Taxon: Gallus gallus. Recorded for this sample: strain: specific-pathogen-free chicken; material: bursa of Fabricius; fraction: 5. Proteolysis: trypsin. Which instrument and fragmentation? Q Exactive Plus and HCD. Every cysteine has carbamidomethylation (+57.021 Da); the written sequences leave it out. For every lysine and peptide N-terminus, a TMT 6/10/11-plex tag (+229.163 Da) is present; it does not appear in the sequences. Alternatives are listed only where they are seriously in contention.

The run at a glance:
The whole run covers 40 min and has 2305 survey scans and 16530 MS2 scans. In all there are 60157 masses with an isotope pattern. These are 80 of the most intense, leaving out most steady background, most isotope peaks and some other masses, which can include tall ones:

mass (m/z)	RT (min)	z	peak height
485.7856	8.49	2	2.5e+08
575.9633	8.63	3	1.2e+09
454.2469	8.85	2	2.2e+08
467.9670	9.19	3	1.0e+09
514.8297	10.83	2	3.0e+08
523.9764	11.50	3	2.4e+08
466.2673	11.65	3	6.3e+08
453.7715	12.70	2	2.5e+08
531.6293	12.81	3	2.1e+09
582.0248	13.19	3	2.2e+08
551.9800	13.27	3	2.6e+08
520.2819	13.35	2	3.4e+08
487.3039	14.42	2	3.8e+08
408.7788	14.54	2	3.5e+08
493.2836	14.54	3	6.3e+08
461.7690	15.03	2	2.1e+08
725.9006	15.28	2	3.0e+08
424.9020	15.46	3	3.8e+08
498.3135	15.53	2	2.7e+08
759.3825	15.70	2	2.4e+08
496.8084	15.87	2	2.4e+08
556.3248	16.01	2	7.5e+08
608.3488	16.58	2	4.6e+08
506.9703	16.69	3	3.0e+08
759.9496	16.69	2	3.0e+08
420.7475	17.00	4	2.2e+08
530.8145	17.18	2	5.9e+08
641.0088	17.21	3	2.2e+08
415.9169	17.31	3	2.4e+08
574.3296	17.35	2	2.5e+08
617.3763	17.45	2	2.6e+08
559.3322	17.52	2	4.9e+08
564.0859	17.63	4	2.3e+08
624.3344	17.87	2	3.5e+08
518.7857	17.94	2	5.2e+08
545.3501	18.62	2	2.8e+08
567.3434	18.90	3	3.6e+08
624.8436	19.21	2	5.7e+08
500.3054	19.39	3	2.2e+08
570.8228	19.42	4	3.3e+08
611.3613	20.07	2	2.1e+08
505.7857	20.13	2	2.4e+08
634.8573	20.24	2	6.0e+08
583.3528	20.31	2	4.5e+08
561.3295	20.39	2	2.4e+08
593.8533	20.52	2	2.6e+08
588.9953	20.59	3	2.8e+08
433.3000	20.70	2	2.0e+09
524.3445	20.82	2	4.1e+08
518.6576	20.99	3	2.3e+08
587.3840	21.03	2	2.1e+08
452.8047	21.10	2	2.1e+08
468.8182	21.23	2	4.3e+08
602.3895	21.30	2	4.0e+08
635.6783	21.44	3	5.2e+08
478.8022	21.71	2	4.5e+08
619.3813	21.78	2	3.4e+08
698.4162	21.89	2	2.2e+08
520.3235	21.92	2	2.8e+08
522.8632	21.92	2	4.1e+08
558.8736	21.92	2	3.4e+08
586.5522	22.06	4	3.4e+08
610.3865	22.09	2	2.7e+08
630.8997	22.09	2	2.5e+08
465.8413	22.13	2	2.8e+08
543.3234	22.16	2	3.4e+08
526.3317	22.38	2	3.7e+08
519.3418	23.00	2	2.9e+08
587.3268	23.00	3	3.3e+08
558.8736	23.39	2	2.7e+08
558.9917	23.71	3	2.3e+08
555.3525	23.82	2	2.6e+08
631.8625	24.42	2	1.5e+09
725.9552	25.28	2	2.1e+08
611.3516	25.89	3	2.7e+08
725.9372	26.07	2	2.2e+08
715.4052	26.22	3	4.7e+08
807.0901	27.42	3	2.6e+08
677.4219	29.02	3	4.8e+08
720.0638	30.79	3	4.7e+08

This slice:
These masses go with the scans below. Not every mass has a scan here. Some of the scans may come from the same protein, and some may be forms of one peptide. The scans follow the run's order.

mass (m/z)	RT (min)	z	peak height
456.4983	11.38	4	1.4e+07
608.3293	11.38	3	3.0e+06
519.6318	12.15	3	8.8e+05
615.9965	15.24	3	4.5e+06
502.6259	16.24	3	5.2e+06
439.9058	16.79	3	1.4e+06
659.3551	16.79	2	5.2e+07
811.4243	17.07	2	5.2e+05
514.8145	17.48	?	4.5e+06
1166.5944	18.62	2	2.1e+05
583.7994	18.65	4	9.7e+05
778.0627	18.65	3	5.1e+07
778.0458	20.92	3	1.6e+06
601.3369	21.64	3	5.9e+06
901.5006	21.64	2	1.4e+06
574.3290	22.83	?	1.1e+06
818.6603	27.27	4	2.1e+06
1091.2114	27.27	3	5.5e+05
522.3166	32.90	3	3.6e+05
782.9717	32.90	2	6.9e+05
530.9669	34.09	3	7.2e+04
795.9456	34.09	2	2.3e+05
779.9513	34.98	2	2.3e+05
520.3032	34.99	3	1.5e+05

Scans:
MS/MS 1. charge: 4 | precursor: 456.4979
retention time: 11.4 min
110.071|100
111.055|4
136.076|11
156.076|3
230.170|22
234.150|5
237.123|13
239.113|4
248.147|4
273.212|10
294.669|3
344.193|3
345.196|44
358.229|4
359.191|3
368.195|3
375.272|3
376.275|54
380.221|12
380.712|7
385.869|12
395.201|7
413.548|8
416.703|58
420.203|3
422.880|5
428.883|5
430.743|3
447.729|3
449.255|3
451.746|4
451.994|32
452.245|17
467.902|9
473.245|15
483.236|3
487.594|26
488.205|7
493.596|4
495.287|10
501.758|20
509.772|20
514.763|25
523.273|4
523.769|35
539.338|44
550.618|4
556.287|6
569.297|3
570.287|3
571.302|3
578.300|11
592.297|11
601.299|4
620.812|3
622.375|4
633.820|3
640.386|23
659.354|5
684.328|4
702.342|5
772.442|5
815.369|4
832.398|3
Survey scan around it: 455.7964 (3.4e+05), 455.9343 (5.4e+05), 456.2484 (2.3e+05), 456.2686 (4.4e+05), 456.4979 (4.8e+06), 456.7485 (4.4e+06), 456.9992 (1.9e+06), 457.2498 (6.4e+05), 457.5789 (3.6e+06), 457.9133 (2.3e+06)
What each peak is:
immonium H	110.071
b5++	416.703
y1	376.275
y2	539.338
b1	345.196
b7++	523.769
parent-H2O++++	451.994
b7-H2O++	514.763
y3	640.386
tag ion	230.170
parent-NH3++++	452.245
b6++	473.245
y4-H2O++	380.221
b8++	592.297
immonium Y	136.076
y4-NH3++	380.712
int. SRED	488.205
b8+++	395.201
b9+++	428.883
y10+++	493.596
int. TH	239.113
y3-H2O	622.375
b5-NH3	815.369
y5-H2O++	430.743
b10+++	483.236
b9-H2O++	633.820
b3++	294.669
b4++	359.191
b3-NH3	571.302
b5	832.398
What it could be: {"DSREDITHTYK": 0.99}

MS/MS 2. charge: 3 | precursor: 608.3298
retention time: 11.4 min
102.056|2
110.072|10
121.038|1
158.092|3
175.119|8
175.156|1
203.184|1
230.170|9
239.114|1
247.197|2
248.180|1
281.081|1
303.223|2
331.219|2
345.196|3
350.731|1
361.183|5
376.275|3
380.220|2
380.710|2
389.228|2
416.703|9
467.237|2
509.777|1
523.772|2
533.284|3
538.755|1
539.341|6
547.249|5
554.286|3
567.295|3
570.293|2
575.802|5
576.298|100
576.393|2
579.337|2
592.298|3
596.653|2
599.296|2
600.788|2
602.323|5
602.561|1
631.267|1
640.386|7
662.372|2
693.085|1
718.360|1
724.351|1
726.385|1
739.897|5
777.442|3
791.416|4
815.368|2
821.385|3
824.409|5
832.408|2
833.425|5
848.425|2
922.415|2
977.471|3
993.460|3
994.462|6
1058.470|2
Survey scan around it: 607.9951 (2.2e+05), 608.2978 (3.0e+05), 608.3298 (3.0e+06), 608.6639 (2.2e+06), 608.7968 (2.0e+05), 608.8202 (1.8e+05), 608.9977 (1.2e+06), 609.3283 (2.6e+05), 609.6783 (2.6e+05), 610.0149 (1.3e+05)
Same neutral mass as scan 1, in a different charge state and at about the same time. Shared peaks include that scan's b1, b5, b5++, b7++, b8++, y1, y2 and y3.
What each peak is:
immonium H	110.072
b5++	416.703
tag ion	230.170
y3	640.386
y2	539.341
y10++	739.897
parent-H2O+++	602.323
b8++	592.298
y1	376.275
y4	777.442
b1	345.196
y4-NH3++	380.710
b7++	523.772
immonium E	102.056
b5	832.408
y4++	389.228
y4-H2O++	380.220
b5-NH3	815.368
b10++	724.351
What it could be: {"DSREDITHTYK": 0.98}

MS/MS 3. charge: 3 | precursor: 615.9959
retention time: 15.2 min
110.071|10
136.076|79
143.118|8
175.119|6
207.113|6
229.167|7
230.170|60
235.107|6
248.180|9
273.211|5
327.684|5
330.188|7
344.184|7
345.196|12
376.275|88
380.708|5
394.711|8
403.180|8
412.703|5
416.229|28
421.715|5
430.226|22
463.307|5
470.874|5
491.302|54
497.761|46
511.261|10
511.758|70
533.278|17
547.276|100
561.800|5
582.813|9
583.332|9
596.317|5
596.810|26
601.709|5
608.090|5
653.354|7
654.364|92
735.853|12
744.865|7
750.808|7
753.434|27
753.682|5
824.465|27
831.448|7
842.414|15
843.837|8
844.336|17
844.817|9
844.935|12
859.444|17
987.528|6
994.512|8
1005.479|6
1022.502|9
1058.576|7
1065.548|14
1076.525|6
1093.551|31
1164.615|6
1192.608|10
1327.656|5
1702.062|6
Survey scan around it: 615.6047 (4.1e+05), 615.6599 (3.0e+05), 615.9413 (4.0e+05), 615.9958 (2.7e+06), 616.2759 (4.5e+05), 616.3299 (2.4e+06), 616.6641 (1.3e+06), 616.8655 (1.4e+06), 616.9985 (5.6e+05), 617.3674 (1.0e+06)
What each peak is:
b8++	547.276
y3	654.364
y1	376.275
immonium Y	136.076
b7++	511.758
tag ion	230.170
y2	491.302
b8	1093.551
y4	753.434
y5	824.465
b9++	596.810
b6++	430.226
b6	859.444
b6-NH3	842.414
a8	1065.548
b11++	735.853
b1	345.196
b9	1192.608
b7	1022.502
a7	994.512
b5++	394.711
b4++	344.184
a6	831.448
y7	1058.576
a9	1164.615
int. AY-CO	207.113
b8-NH3	1076.525
b7-NH3	1005.479
y6	987.528
int. AY	235.107
y10-H2O	1327.656
b6-NH3++	421.715
y3++	327.684
What it could be: {"DRGETAYAVYDK": 0.99}

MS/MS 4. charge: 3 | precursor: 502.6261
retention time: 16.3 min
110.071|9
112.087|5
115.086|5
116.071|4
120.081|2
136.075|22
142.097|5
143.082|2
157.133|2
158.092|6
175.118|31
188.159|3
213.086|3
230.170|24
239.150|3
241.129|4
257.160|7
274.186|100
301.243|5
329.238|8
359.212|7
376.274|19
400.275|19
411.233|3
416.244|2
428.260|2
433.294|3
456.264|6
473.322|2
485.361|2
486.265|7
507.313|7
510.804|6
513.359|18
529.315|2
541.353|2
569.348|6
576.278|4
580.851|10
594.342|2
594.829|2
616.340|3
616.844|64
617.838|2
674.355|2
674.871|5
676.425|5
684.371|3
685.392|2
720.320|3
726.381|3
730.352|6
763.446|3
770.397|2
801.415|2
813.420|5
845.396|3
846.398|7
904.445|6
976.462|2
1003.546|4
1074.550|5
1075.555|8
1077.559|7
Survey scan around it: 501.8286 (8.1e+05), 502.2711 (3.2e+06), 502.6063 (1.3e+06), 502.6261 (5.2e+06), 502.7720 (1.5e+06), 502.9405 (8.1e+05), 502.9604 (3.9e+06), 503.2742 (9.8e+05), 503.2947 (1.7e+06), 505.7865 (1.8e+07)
What each peak is:
y2	274.186
b9++	616.844
y1	175.118
tag ion	230.170
immonium Y	136.075
b2	400.275
b3	513.359
b1	329.238
y4	486.265
y2-NH3	257.160
y1-NH3	158.092
b7++	510.804
b4	676.425
immonium R-NH3	112.087
y7-NH3	813.420
a1	301.243
int. PD	213.086
y6-NH3	726.381
b5	763.446
a3	485.361
What it could be: {"VAIYSTRPDVR": 0.99}

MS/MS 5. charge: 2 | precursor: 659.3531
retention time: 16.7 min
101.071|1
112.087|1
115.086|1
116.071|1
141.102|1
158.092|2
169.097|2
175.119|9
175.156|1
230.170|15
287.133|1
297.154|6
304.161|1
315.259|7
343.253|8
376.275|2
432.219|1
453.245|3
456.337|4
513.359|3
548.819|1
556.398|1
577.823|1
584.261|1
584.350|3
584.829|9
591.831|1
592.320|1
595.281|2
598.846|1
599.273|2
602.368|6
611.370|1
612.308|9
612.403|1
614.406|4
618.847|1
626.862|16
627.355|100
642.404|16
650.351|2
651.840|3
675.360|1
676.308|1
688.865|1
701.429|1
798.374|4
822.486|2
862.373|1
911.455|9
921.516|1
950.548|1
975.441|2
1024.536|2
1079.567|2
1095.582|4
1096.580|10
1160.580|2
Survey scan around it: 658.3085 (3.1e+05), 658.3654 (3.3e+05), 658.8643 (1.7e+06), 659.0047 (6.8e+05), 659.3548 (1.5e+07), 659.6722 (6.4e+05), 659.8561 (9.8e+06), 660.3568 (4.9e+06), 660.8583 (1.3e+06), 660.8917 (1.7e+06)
What each peak is:
parent-CH4SO++	627.355
b4	642.404
tag ion	230.170
y1	175.119
y5-CH4SO	612.308
y8-CH4SO	911.455
b1	343.253
a1	315.259
y7-CH4SO	798.374
b2	456.337
a4	614.406
b3	513.359
b6-CH4SO	822.486
y1-NH3	158.092
parent-H2O++	650.351
immonium R-NH3	112.087
y2-NH3	287.133
y5	676.308
immonium Q	101.071
y7	862.373
b7-CH4SO	950.548
y2	304.161
y3	432.219
What it could be: {"ILGEPM(ox)QER": 0.99}

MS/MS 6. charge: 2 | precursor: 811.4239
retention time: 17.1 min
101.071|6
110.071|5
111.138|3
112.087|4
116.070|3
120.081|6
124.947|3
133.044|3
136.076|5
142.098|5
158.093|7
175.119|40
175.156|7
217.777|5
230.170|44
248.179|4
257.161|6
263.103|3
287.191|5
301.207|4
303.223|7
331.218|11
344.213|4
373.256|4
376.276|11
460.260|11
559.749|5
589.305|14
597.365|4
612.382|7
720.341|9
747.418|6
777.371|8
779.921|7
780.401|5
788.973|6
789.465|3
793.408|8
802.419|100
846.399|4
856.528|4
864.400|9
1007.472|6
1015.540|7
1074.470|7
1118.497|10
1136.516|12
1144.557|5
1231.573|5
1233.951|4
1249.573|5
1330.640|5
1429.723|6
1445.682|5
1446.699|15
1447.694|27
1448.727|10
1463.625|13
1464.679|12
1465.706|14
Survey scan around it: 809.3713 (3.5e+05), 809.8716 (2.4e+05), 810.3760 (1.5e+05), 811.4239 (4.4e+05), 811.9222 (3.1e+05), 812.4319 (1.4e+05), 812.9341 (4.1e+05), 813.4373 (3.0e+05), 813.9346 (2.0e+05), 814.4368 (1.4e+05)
What each peak is:
parent-H2O++	802.419
tag ion	230.170
y1	175.119
b3	589.305
b8	1136.516
b2	460.260
b1	331.218
b8-H2O	1118.497
a1	303.223
y1-NH3	158.093
y9-H2O	1015.540
y2-NH3	257.161
immonium Q	101.071
b11-H2O	1429.723
b9-H2O	1231.573
b10-H2O	1330.640
immonium R-NH3	112.087
y3	373.256
What it could be: {"TEEM(ox)GSQQLVVR": 0.65}

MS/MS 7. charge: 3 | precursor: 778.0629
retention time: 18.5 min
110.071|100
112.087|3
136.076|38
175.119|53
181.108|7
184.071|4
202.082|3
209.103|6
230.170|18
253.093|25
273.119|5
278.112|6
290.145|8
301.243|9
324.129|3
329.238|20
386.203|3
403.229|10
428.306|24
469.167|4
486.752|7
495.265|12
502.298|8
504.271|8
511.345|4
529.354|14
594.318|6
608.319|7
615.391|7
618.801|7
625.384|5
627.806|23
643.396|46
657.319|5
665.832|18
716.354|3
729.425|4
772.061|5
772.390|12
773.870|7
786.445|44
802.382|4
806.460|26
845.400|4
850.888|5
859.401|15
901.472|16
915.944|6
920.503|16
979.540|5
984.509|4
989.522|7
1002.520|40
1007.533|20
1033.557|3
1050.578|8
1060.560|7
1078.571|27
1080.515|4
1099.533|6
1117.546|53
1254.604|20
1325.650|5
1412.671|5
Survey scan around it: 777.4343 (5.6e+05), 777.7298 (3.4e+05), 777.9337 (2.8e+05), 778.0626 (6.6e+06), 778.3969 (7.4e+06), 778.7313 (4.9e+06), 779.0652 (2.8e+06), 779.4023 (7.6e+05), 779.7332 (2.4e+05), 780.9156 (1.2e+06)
What each peak is:
immonium H	110.071
y1	175.119
y10	1117.546
b4	643.396
y7	786.445
y9	1002.520
immonium Y	136.076
b8	1078.571
b5	806.460
int. HD	253.093
b2	428.306
y11++	627.806
y11	1254.604
b1	329.238
b7	1007.533
tag ion	230.170
b10++	665.832
b6	920.503
y8	901.472
b14++	859.401
b3	529.354
parent-NH3+++	772.390
y3	403.229
a1	301.243
a8	1050.578
y2	290.145
y4	502.298
b12++	773.870
b8-H2O	1060.560
y11-H2O++	618.801
int. AH-CO	181.108
b7-H2O	989.522
b9++	608.319
b15++	915.944
int. NY	278.112
int. AH	209.103
y10-H2O	1099.533
y2-NH3	273.119
b10-NH3++	657.319
a7	979.540
y12	1325.650
parent-H2O+++	772.061
b4-H2O	625.384
b14-NH3++	850.888
y13	1412.671
int. HDTN(deam)	469.167
y15++	845.400
y6	729.425
b3-H2O	511.345
b13++	802.382
int. NS-H2O	184.071
y9-H2O	984.509
y3-NH3	386.203
b11++	716.354
int. AHD	324.129
int. NS	202.082
immonium R-NH3	112.087
What it could be: {"VVTNYNSAHDTN(deam)GNLVIDR": 0.99}

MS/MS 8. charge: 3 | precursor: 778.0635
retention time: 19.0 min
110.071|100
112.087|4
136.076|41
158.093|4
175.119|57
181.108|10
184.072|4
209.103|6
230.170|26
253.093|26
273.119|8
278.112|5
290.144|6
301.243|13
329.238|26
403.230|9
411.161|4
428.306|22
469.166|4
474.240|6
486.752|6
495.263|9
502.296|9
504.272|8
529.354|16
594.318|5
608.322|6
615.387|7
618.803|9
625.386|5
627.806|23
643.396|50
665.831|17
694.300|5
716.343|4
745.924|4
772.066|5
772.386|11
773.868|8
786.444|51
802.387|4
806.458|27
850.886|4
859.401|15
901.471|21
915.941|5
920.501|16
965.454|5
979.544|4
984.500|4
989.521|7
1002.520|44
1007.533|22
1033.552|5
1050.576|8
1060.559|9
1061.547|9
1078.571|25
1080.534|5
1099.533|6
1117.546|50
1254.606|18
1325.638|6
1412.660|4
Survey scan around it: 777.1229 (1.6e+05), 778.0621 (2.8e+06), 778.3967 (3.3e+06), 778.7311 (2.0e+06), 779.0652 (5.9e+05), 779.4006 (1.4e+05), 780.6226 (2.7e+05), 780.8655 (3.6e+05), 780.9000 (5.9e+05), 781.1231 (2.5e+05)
The same precursor as scan 7. Recurring here: scan 7's y7, y8, y9, y10, y11, y11++, y12 and y13.
What each peak is:
immonium H	110.071
y1	175.119
y7	786.444
b4	643.396
y10	1117.546
y9	1002.520
immonium Y	136.076
b5	806.458
tag ion	230.170
b1	329.238
int. HD	253.093
b8	1078.571
y11++	627.806
b7	1007.533
b2	428.306
y8	901.471
y11	1254.606
b10++	665.831
b3	529.354
b6	920.501
b14++	859.401
a1	301.243
parent-NH3+++	772.386
int. AH-CO	181.108
y11-H2O++	618.803
b8-H2O	1060.559
y3	403.230
y4	502.296
b8-NH3	1061.547
b12++	773.868
a8	1050.576
y2-NH3	273.119
b7-H2O	989.521
b9++	608.322
y2	290.144
int. AH	209.103
y10-H2O	1099.533
y12	1325.638
int. NY	278.112
b15++	915.941
b4-H2O	625.386
b13++	802.387
a7	979.544
int. HDTN(deam)	469.166
y13	1412.660
y1-NH3	158.093
b14-NH3++	850.886
int. SAHD	411.161
immonium R-NH3	112.087
y9-H2O	984.500
What it could be: {"VVTNYNSAHDTN(deam)GNLVIDR": 0.99}

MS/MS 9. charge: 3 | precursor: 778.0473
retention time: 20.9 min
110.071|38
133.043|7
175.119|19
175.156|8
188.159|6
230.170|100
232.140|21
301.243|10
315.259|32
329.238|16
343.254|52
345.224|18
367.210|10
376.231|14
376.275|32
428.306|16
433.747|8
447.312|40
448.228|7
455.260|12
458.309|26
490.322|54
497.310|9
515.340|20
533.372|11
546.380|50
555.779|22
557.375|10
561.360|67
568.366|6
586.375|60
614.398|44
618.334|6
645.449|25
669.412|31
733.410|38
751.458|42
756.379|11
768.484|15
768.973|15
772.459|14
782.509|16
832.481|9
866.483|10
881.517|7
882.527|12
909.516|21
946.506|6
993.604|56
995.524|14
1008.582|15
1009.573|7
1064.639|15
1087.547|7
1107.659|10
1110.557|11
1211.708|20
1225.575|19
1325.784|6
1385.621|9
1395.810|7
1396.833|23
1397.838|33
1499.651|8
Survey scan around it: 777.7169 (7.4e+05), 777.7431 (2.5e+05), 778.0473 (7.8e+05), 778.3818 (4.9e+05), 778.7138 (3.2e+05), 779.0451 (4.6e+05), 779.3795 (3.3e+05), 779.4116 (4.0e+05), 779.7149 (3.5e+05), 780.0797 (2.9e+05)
What each peak is:
tag ion	230.170
b4	586.375
y6	614.398
y7	751.458
b5	733.410
immonium H	110.071
b5-CH4SO	669.412
y4	458.309
y10++	555.779
y2	232.140
b3	515.340
y11	1225.575
y1	175.119
y3	345.224
b1	329.238
b2	428.306
b6-CH4SO	768.484
y9	995.524
y7++	376.231
b7-CH4SO	882.527
parent-CH4SO+++	756.379
y10	1110.557
a1	301.243
y5	557.375
y8	866.483
b6	832.481
y12	1385.621
y13	1499.651
y8++	433.747
immonium C(cam)	133.043
b4-H2O	568.366
What it could be: {"VVSAM(ox)VNCN(deam)DEDHGVLLGR selected as M+1": 0.90}

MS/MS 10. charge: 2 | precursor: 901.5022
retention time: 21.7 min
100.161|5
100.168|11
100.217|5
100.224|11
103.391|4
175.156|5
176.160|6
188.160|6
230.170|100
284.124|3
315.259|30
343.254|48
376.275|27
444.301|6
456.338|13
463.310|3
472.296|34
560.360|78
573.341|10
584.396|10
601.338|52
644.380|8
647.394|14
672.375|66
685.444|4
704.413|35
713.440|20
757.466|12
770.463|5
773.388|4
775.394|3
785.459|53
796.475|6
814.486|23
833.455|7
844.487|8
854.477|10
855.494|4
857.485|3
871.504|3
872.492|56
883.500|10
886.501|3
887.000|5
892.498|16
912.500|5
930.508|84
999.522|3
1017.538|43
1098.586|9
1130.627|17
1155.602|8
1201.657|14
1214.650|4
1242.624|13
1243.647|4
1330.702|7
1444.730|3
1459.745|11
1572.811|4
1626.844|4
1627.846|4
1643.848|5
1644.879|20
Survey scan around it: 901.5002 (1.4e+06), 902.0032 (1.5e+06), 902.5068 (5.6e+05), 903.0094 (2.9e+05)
What each peak is:
tag ion	230.170
y7	930.508
y3	560.360
b4	672.375
b6	872.492
b5	785.459
b3	601.338
b1	343.254
y8	1017.538
y5	704.413
b2	472.296
a1	315.259
y1	376.275
y9	1130.627
parent-H2O++	892.498
y4	647.394
y10	1201.657
a5	757.466
y12	1459.745
a3	573.341
b6-H2O	854.477
b8	1098.586
a4	644.380
b9	1155.602
y11	1330.702
y6	833.455
a2	444.301
y7-H2O	912.500
y8-H2O	999.522
y2	463.310
int. PEG	284.124
What it could be: {"IEEALSPEGSPSK": 0.99}

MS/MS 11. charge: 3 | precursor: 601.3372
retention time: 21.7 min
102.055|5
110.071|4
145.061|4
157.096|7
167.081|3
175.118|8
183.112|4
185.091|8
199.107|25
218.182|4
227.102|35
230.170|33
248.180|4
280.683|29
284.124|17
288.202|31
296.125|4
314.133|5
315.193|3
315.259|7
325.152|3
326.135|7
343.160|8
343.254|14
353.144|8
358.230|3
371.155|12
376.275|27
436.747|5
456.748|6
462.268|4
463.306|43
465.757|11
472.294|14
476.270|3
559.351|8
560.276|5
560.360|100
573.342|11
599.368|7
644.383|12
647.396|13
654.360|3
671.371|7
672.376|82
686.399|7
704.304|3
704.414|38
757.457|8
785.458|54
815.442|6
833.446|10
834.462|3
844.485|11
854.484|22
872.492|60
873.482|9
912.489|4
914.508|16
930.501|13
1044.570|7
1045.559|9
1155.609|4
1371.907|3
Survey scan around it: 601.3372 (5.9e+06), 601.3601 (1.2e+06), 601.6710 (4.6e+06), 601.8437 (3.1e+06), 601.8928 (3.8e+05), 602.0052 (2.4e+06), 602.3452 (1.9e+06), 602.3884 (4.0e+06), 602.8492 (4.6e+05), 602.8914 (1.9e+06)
The same neutral mass as scan 10, at another charge and at about the same time. Recurring here: scan 10's b6, b9, y1, y2, y3, y4, y5 and y7.
What each peak is:
y3	560.360
b4	672.376
b6	872.492
b5	785.458
y2	463.306
y5	704.414
int. PE	227.102
tag ion	230.170
y3++	280.683
y1	376.275
int. PE-CO	199.107
b6-H2O	854.484
int. PEG	284.124
b1	343.254
b2	472.294
y7	930.501
y4	647.396
int. SPEG	371.155
a4	644.383
a3	573.342
y7++	465.757
int. SP	185.091
a1	315.259
y5-H2O	686.399
int. SP-CO	157.096
y7-H2O++	456.748
y6-H2O	815.442
int. SPE	314.133
immonium E	102.055
y7-H2O	912.489
int. GS	145.061
int. SPE-H2O	296.125
b9	1155.609
int. SP-H2O	167.081
y4-H2O++	315.193
b4-H2O	654.360
What it could be: {"IEEALSPEGSPSK": 0.99}

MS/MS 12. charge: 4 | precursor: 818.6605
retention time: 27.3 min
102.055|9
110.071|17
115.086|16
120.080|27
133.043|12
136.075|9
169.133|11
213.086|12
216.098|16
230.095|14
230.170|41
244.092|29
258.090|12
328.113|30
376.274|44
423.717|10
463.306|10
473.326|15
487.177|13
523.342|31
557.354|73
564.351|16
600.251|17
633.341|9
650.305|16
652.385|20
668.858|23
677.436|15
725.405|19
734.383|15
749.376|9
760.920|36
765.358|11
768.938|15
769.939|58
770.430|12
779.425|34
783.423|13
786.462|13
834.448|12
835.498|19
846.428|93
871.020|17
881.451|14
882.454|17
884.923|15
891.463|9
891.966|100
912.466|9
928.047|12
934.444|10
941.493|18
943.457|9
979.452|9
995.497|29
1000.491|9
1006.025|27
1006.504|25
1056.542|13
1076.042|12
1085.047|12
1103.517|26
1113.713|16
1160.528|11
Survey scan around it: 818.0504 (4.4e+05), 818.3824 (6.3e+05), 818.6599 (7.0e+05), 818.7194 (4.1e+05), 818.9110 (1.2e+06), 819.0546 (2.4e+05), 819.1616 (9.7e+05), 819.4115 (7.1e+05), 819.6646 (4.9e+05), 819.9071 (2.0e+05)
What each peak is:
b12++	891.966
y8	846.428
tag ion	230.170
b10++	760.920
b14++	1006.025
immonium F	120.080
y10	1103.517
b8++	668.858
b9++	725.405
b13++	941.493
y6	650.305
b15++	1056.542
b11++	834.448
immonium C(cam)	133.043
b16++	1085.047
b16-H2O++	1076.042
y11	1160.528
b5	765.358
y8++	423.717
y7	749.376
b7	979.452
immonium Y	136.075
immonium E	102.055
What it could be: {"GYEEGVDKLAFDVETGPCPVETSGTR": 0.99}

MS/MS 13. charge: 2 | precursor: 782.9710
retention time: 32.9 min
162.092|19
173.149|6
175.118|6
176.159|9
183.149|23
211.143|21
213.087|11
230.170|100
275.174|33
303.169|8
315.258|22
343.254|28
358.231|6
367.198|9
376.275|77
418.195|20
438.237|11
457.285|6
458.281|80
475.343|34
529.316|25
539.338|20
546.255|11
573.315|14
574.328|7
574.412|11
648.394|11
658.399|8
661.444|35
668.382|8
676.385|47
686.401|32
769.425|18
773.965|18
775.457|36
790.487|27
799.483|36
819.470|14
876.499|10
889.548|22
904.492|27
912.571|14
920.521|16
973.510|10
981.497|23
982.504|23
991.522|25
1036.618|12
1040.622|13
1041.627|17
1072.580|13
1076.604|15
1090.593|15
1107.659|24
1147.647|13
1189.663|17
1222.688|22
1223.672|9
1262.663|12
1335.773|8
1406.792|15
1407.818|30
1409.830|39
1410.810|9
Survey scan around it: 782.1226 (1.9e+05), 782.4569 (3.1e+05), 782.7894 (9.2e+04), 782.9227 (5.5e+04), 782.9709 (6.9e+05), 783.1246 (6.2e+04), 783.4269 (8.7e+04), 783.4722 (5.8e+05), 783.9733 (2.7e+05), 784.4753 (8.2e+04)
What each peak is:
tag ion	230.170
b2	458.281
y1	376.275
b4	676.385
b5	775.457
y4	661.444
y2	475.343
b1	343.254
y5	790.487
b6	904.492
b3	529.316
b7	991.522
y8	1107.659
a1	315.258
y6	889.548
y9	1222.688
parent-H2O++	773.965
b9	1189.663
b8	1090.593
b8-H2O	1072.580
y7	1036.618
a4	648.394
y3	574.412
a6	876.499
b7-H2O	973.510
What it could be: {"LDAFVESVVK": 0.99}
Likely interfering peptide: QNTLLLQPLLPDTEYK/3 at m/z 782.12, with y2 539.338, b3 573.315, y3 668.382, b4 686.401, y4 769.425, b5 799.483, b6 912.571, b7 1040.622

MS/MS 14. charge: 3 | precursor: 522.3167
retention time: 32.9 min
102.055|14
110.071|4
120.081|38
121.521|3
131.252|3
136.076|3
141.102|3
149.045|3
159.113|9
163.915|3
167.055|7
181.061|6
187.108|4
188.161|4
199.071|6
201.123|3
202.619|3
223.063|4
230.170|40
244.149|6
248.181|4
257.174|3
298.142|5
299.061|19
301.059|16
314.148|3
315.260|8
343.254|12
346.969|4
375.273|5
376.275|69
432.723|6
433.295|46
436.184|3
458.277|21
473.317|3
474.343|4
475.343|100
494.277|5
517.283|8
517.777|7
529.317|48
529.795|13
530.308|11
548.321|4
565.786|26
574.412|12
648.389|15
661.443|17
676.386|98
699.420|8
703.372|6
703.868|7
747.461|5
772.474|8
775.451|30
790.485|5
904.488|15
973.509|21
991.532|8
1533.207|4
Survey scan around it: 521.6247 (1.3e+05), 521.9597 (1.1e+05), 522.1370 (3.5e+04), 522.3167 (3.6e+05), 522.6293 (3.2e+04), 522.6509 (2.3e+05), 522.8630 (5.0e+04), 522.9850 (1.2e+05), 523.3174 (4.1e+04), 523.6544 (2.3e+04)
Same neutral mass as scan 13, at another charge and at about the same time. Shared peaks include that scan's b5, b6, b7, y1, y2, y3, y4 and y5.
What each peak is:
y2	475.343
b4	676.386
y1	376.275
b3	529.317
tag ion	230.170
immonium F	120.081
b5	775.451
b2	458.277
b7-H2O	973.509
y4	661.443
b6	904.488
a4	648.389
immonium E	102.055
y3	574.412
b1	343.254
int. SV-CO	159.113
y5-H2O	772.474
a1	315.260
b7	991.532
a5	747.461
y5	790.485
int. SV	187.108
What it could be: {"LDAFVESVVK": 0.99}

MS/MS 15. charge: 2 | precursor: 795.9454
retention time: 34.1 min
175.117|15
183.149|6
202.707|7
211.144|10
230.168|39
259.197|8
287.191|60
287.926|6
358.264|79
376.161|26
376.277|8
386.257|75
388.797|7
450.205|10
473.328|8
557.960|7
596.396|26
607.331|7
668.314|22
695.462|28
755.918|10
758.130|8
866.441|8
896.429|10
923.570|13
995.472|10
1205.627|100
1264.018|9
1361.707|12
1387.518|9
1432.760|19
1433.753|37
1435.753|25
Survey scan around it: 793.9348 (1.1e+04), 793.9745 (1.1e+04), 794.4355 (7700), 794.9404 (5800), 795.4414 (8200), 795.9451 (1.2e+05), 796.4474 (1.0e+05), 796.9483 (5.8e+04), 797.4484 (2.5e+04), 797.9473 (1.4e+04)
What each peak is:
y10	1205.627
a2	358.264
b2	386.257
b1	287.191
tag ion	230.168
b5	695.462
y2-NH3	376.161
b4	596.396
y5	668.314
y1	175.117
b7	923.570
y3	450.205
int. PL	211.144
y7	896.429
a1	259.197
int. PL-CO	183.149
What it could be: {"GVPLVVEAFGW(diox)R": 0.90}

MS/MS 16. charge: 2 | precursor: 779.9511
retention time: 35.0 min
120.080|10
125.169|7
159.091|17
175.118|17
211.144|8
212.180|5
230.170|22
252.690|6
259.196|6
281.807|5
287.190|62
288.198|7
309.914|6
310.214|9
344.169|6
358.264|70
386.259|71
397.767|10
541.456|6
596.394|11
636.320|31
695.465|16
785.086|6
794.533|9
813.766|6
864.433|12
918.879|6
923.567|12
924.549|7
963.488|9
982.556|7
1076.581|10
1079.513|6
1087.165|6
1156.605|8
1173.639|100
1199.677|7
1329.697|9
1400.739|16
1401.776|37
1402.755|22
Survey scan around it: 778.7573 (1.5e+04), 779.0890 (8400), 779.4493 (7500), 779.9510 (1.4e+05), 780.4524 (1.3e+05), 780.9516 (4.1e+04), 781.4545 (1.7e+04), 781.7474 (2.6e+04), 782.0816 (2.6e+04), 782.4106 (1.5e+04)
Relative to scan 15, this peptide measures about 31.99 Da lighter. The peaks in common include scan 15's b1, b2, b4, b5, b7 and y1. Shifted by that mass: scan 15's y5 to 636.320, y7 to 864.433, y10 to 1173.639.
What each peak is:
y10	1173.639
b2	386.259
a2	358.264
b1	287.190
y5	636.320
tag ion	230.170
y1	175.118
immonium W	159.091
b5	695.465
y7	864.433
b7	923.567
b4	596.394
immonium F	120.080
y9	1076.581
b6	794.533
y8	963.488
int. VPL	310.214
int. PL	211.144
y10-NH3	1156.605
a1	259.196
y2-NH3	344.169
What it could be: {"GVPLVVEAFGWR": 0.99}

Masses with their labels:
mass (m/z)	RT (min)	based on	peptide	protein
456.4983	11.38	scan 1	DSREDITHTYK	TGM2
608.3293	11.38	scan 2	DSREDITHTYK	TGM2
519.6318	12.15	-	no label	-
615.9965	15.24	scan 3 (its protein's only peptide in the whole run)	DRGETAYAVYDK	TNC (rests on one peptide)
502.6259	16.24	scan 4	VAIYSTRPDVR	Add3
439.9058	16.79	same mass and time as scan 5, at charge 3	ILGEPM(ox)QER	TGM2
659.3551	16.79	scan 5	ILGEPM(ox)QER	TGM2
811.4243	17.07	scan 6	TEEM(ox)GSQQLVVR (uncertain)	TGM2, if the peptide is right
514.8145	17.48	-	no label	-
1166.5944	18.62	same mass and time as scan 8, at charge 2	VVTNYNSAHDTN(deam)GNLVIDR	TGM2
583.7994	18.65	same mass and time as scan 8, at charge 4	VVTNYNSAHDTN(deam)GNLVIDR	TGM2
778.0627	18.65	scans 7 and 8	VVTNYNSAHDTN(deam)GNLVIDR	TGM2
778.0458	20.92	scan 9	VVSAM(ox)VNCN(deam)DEDHGVLLGR selected as M+1	TGM2
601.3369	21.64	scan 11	IEEALSPEGSPSK	Add3
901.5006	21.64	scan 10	IEEALSPEGSPSK	Add3
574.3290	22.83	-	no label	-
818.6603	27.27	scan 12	GYEEGVDKLAFDVETGPCPVETSGTR	TGM2
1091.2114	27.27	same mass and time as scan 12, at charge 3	GYEEGVDKLAFDVETGPCPVETSGTR	TGM2
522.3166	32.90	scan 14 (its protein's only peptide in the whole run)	LDAFVESVVK	ATP6V1C1 (rests on one peptide)
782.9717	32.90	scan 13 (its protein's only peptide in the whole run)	LDAFVESVVK	ATP6V1C1 (rests on one peptide)
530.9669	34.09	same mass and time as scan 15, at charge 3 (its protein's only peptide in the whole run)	GVPLVVEAFGW(diox)R	PCK2 (rests on one peptide)
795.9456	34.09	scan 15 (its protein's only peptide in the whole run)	GVPLVVEAFGW(diox)R	PCK2 (rests on one peptide)
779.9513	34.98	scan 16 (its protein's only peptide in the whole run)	GVPLVVEAFGWR	PCK2 (rests on one peptide)
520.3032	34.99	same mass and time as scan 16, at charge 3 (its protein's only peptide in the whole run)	GVPLVVEAFGWR	PCK2 (rests on one peptide)

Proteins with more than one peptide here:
- Scans 1, 2, 5, 7, 8, 9 and 12: 5 peptides of Protein-glutamine gamma-glutamyltransferase 2 (TGM2, Q01841). These scans cover residues 49-74, 223-241, 298-316, 434-444 and 593-601 of its 689 residues. Scan 6 may belong here too.
- Scans 4, 10 and 11: 2 peptides of Gamma adducin (Add3, Q8AVB3). These scans cover residues 217-227 and 671-683 of its 709 residues.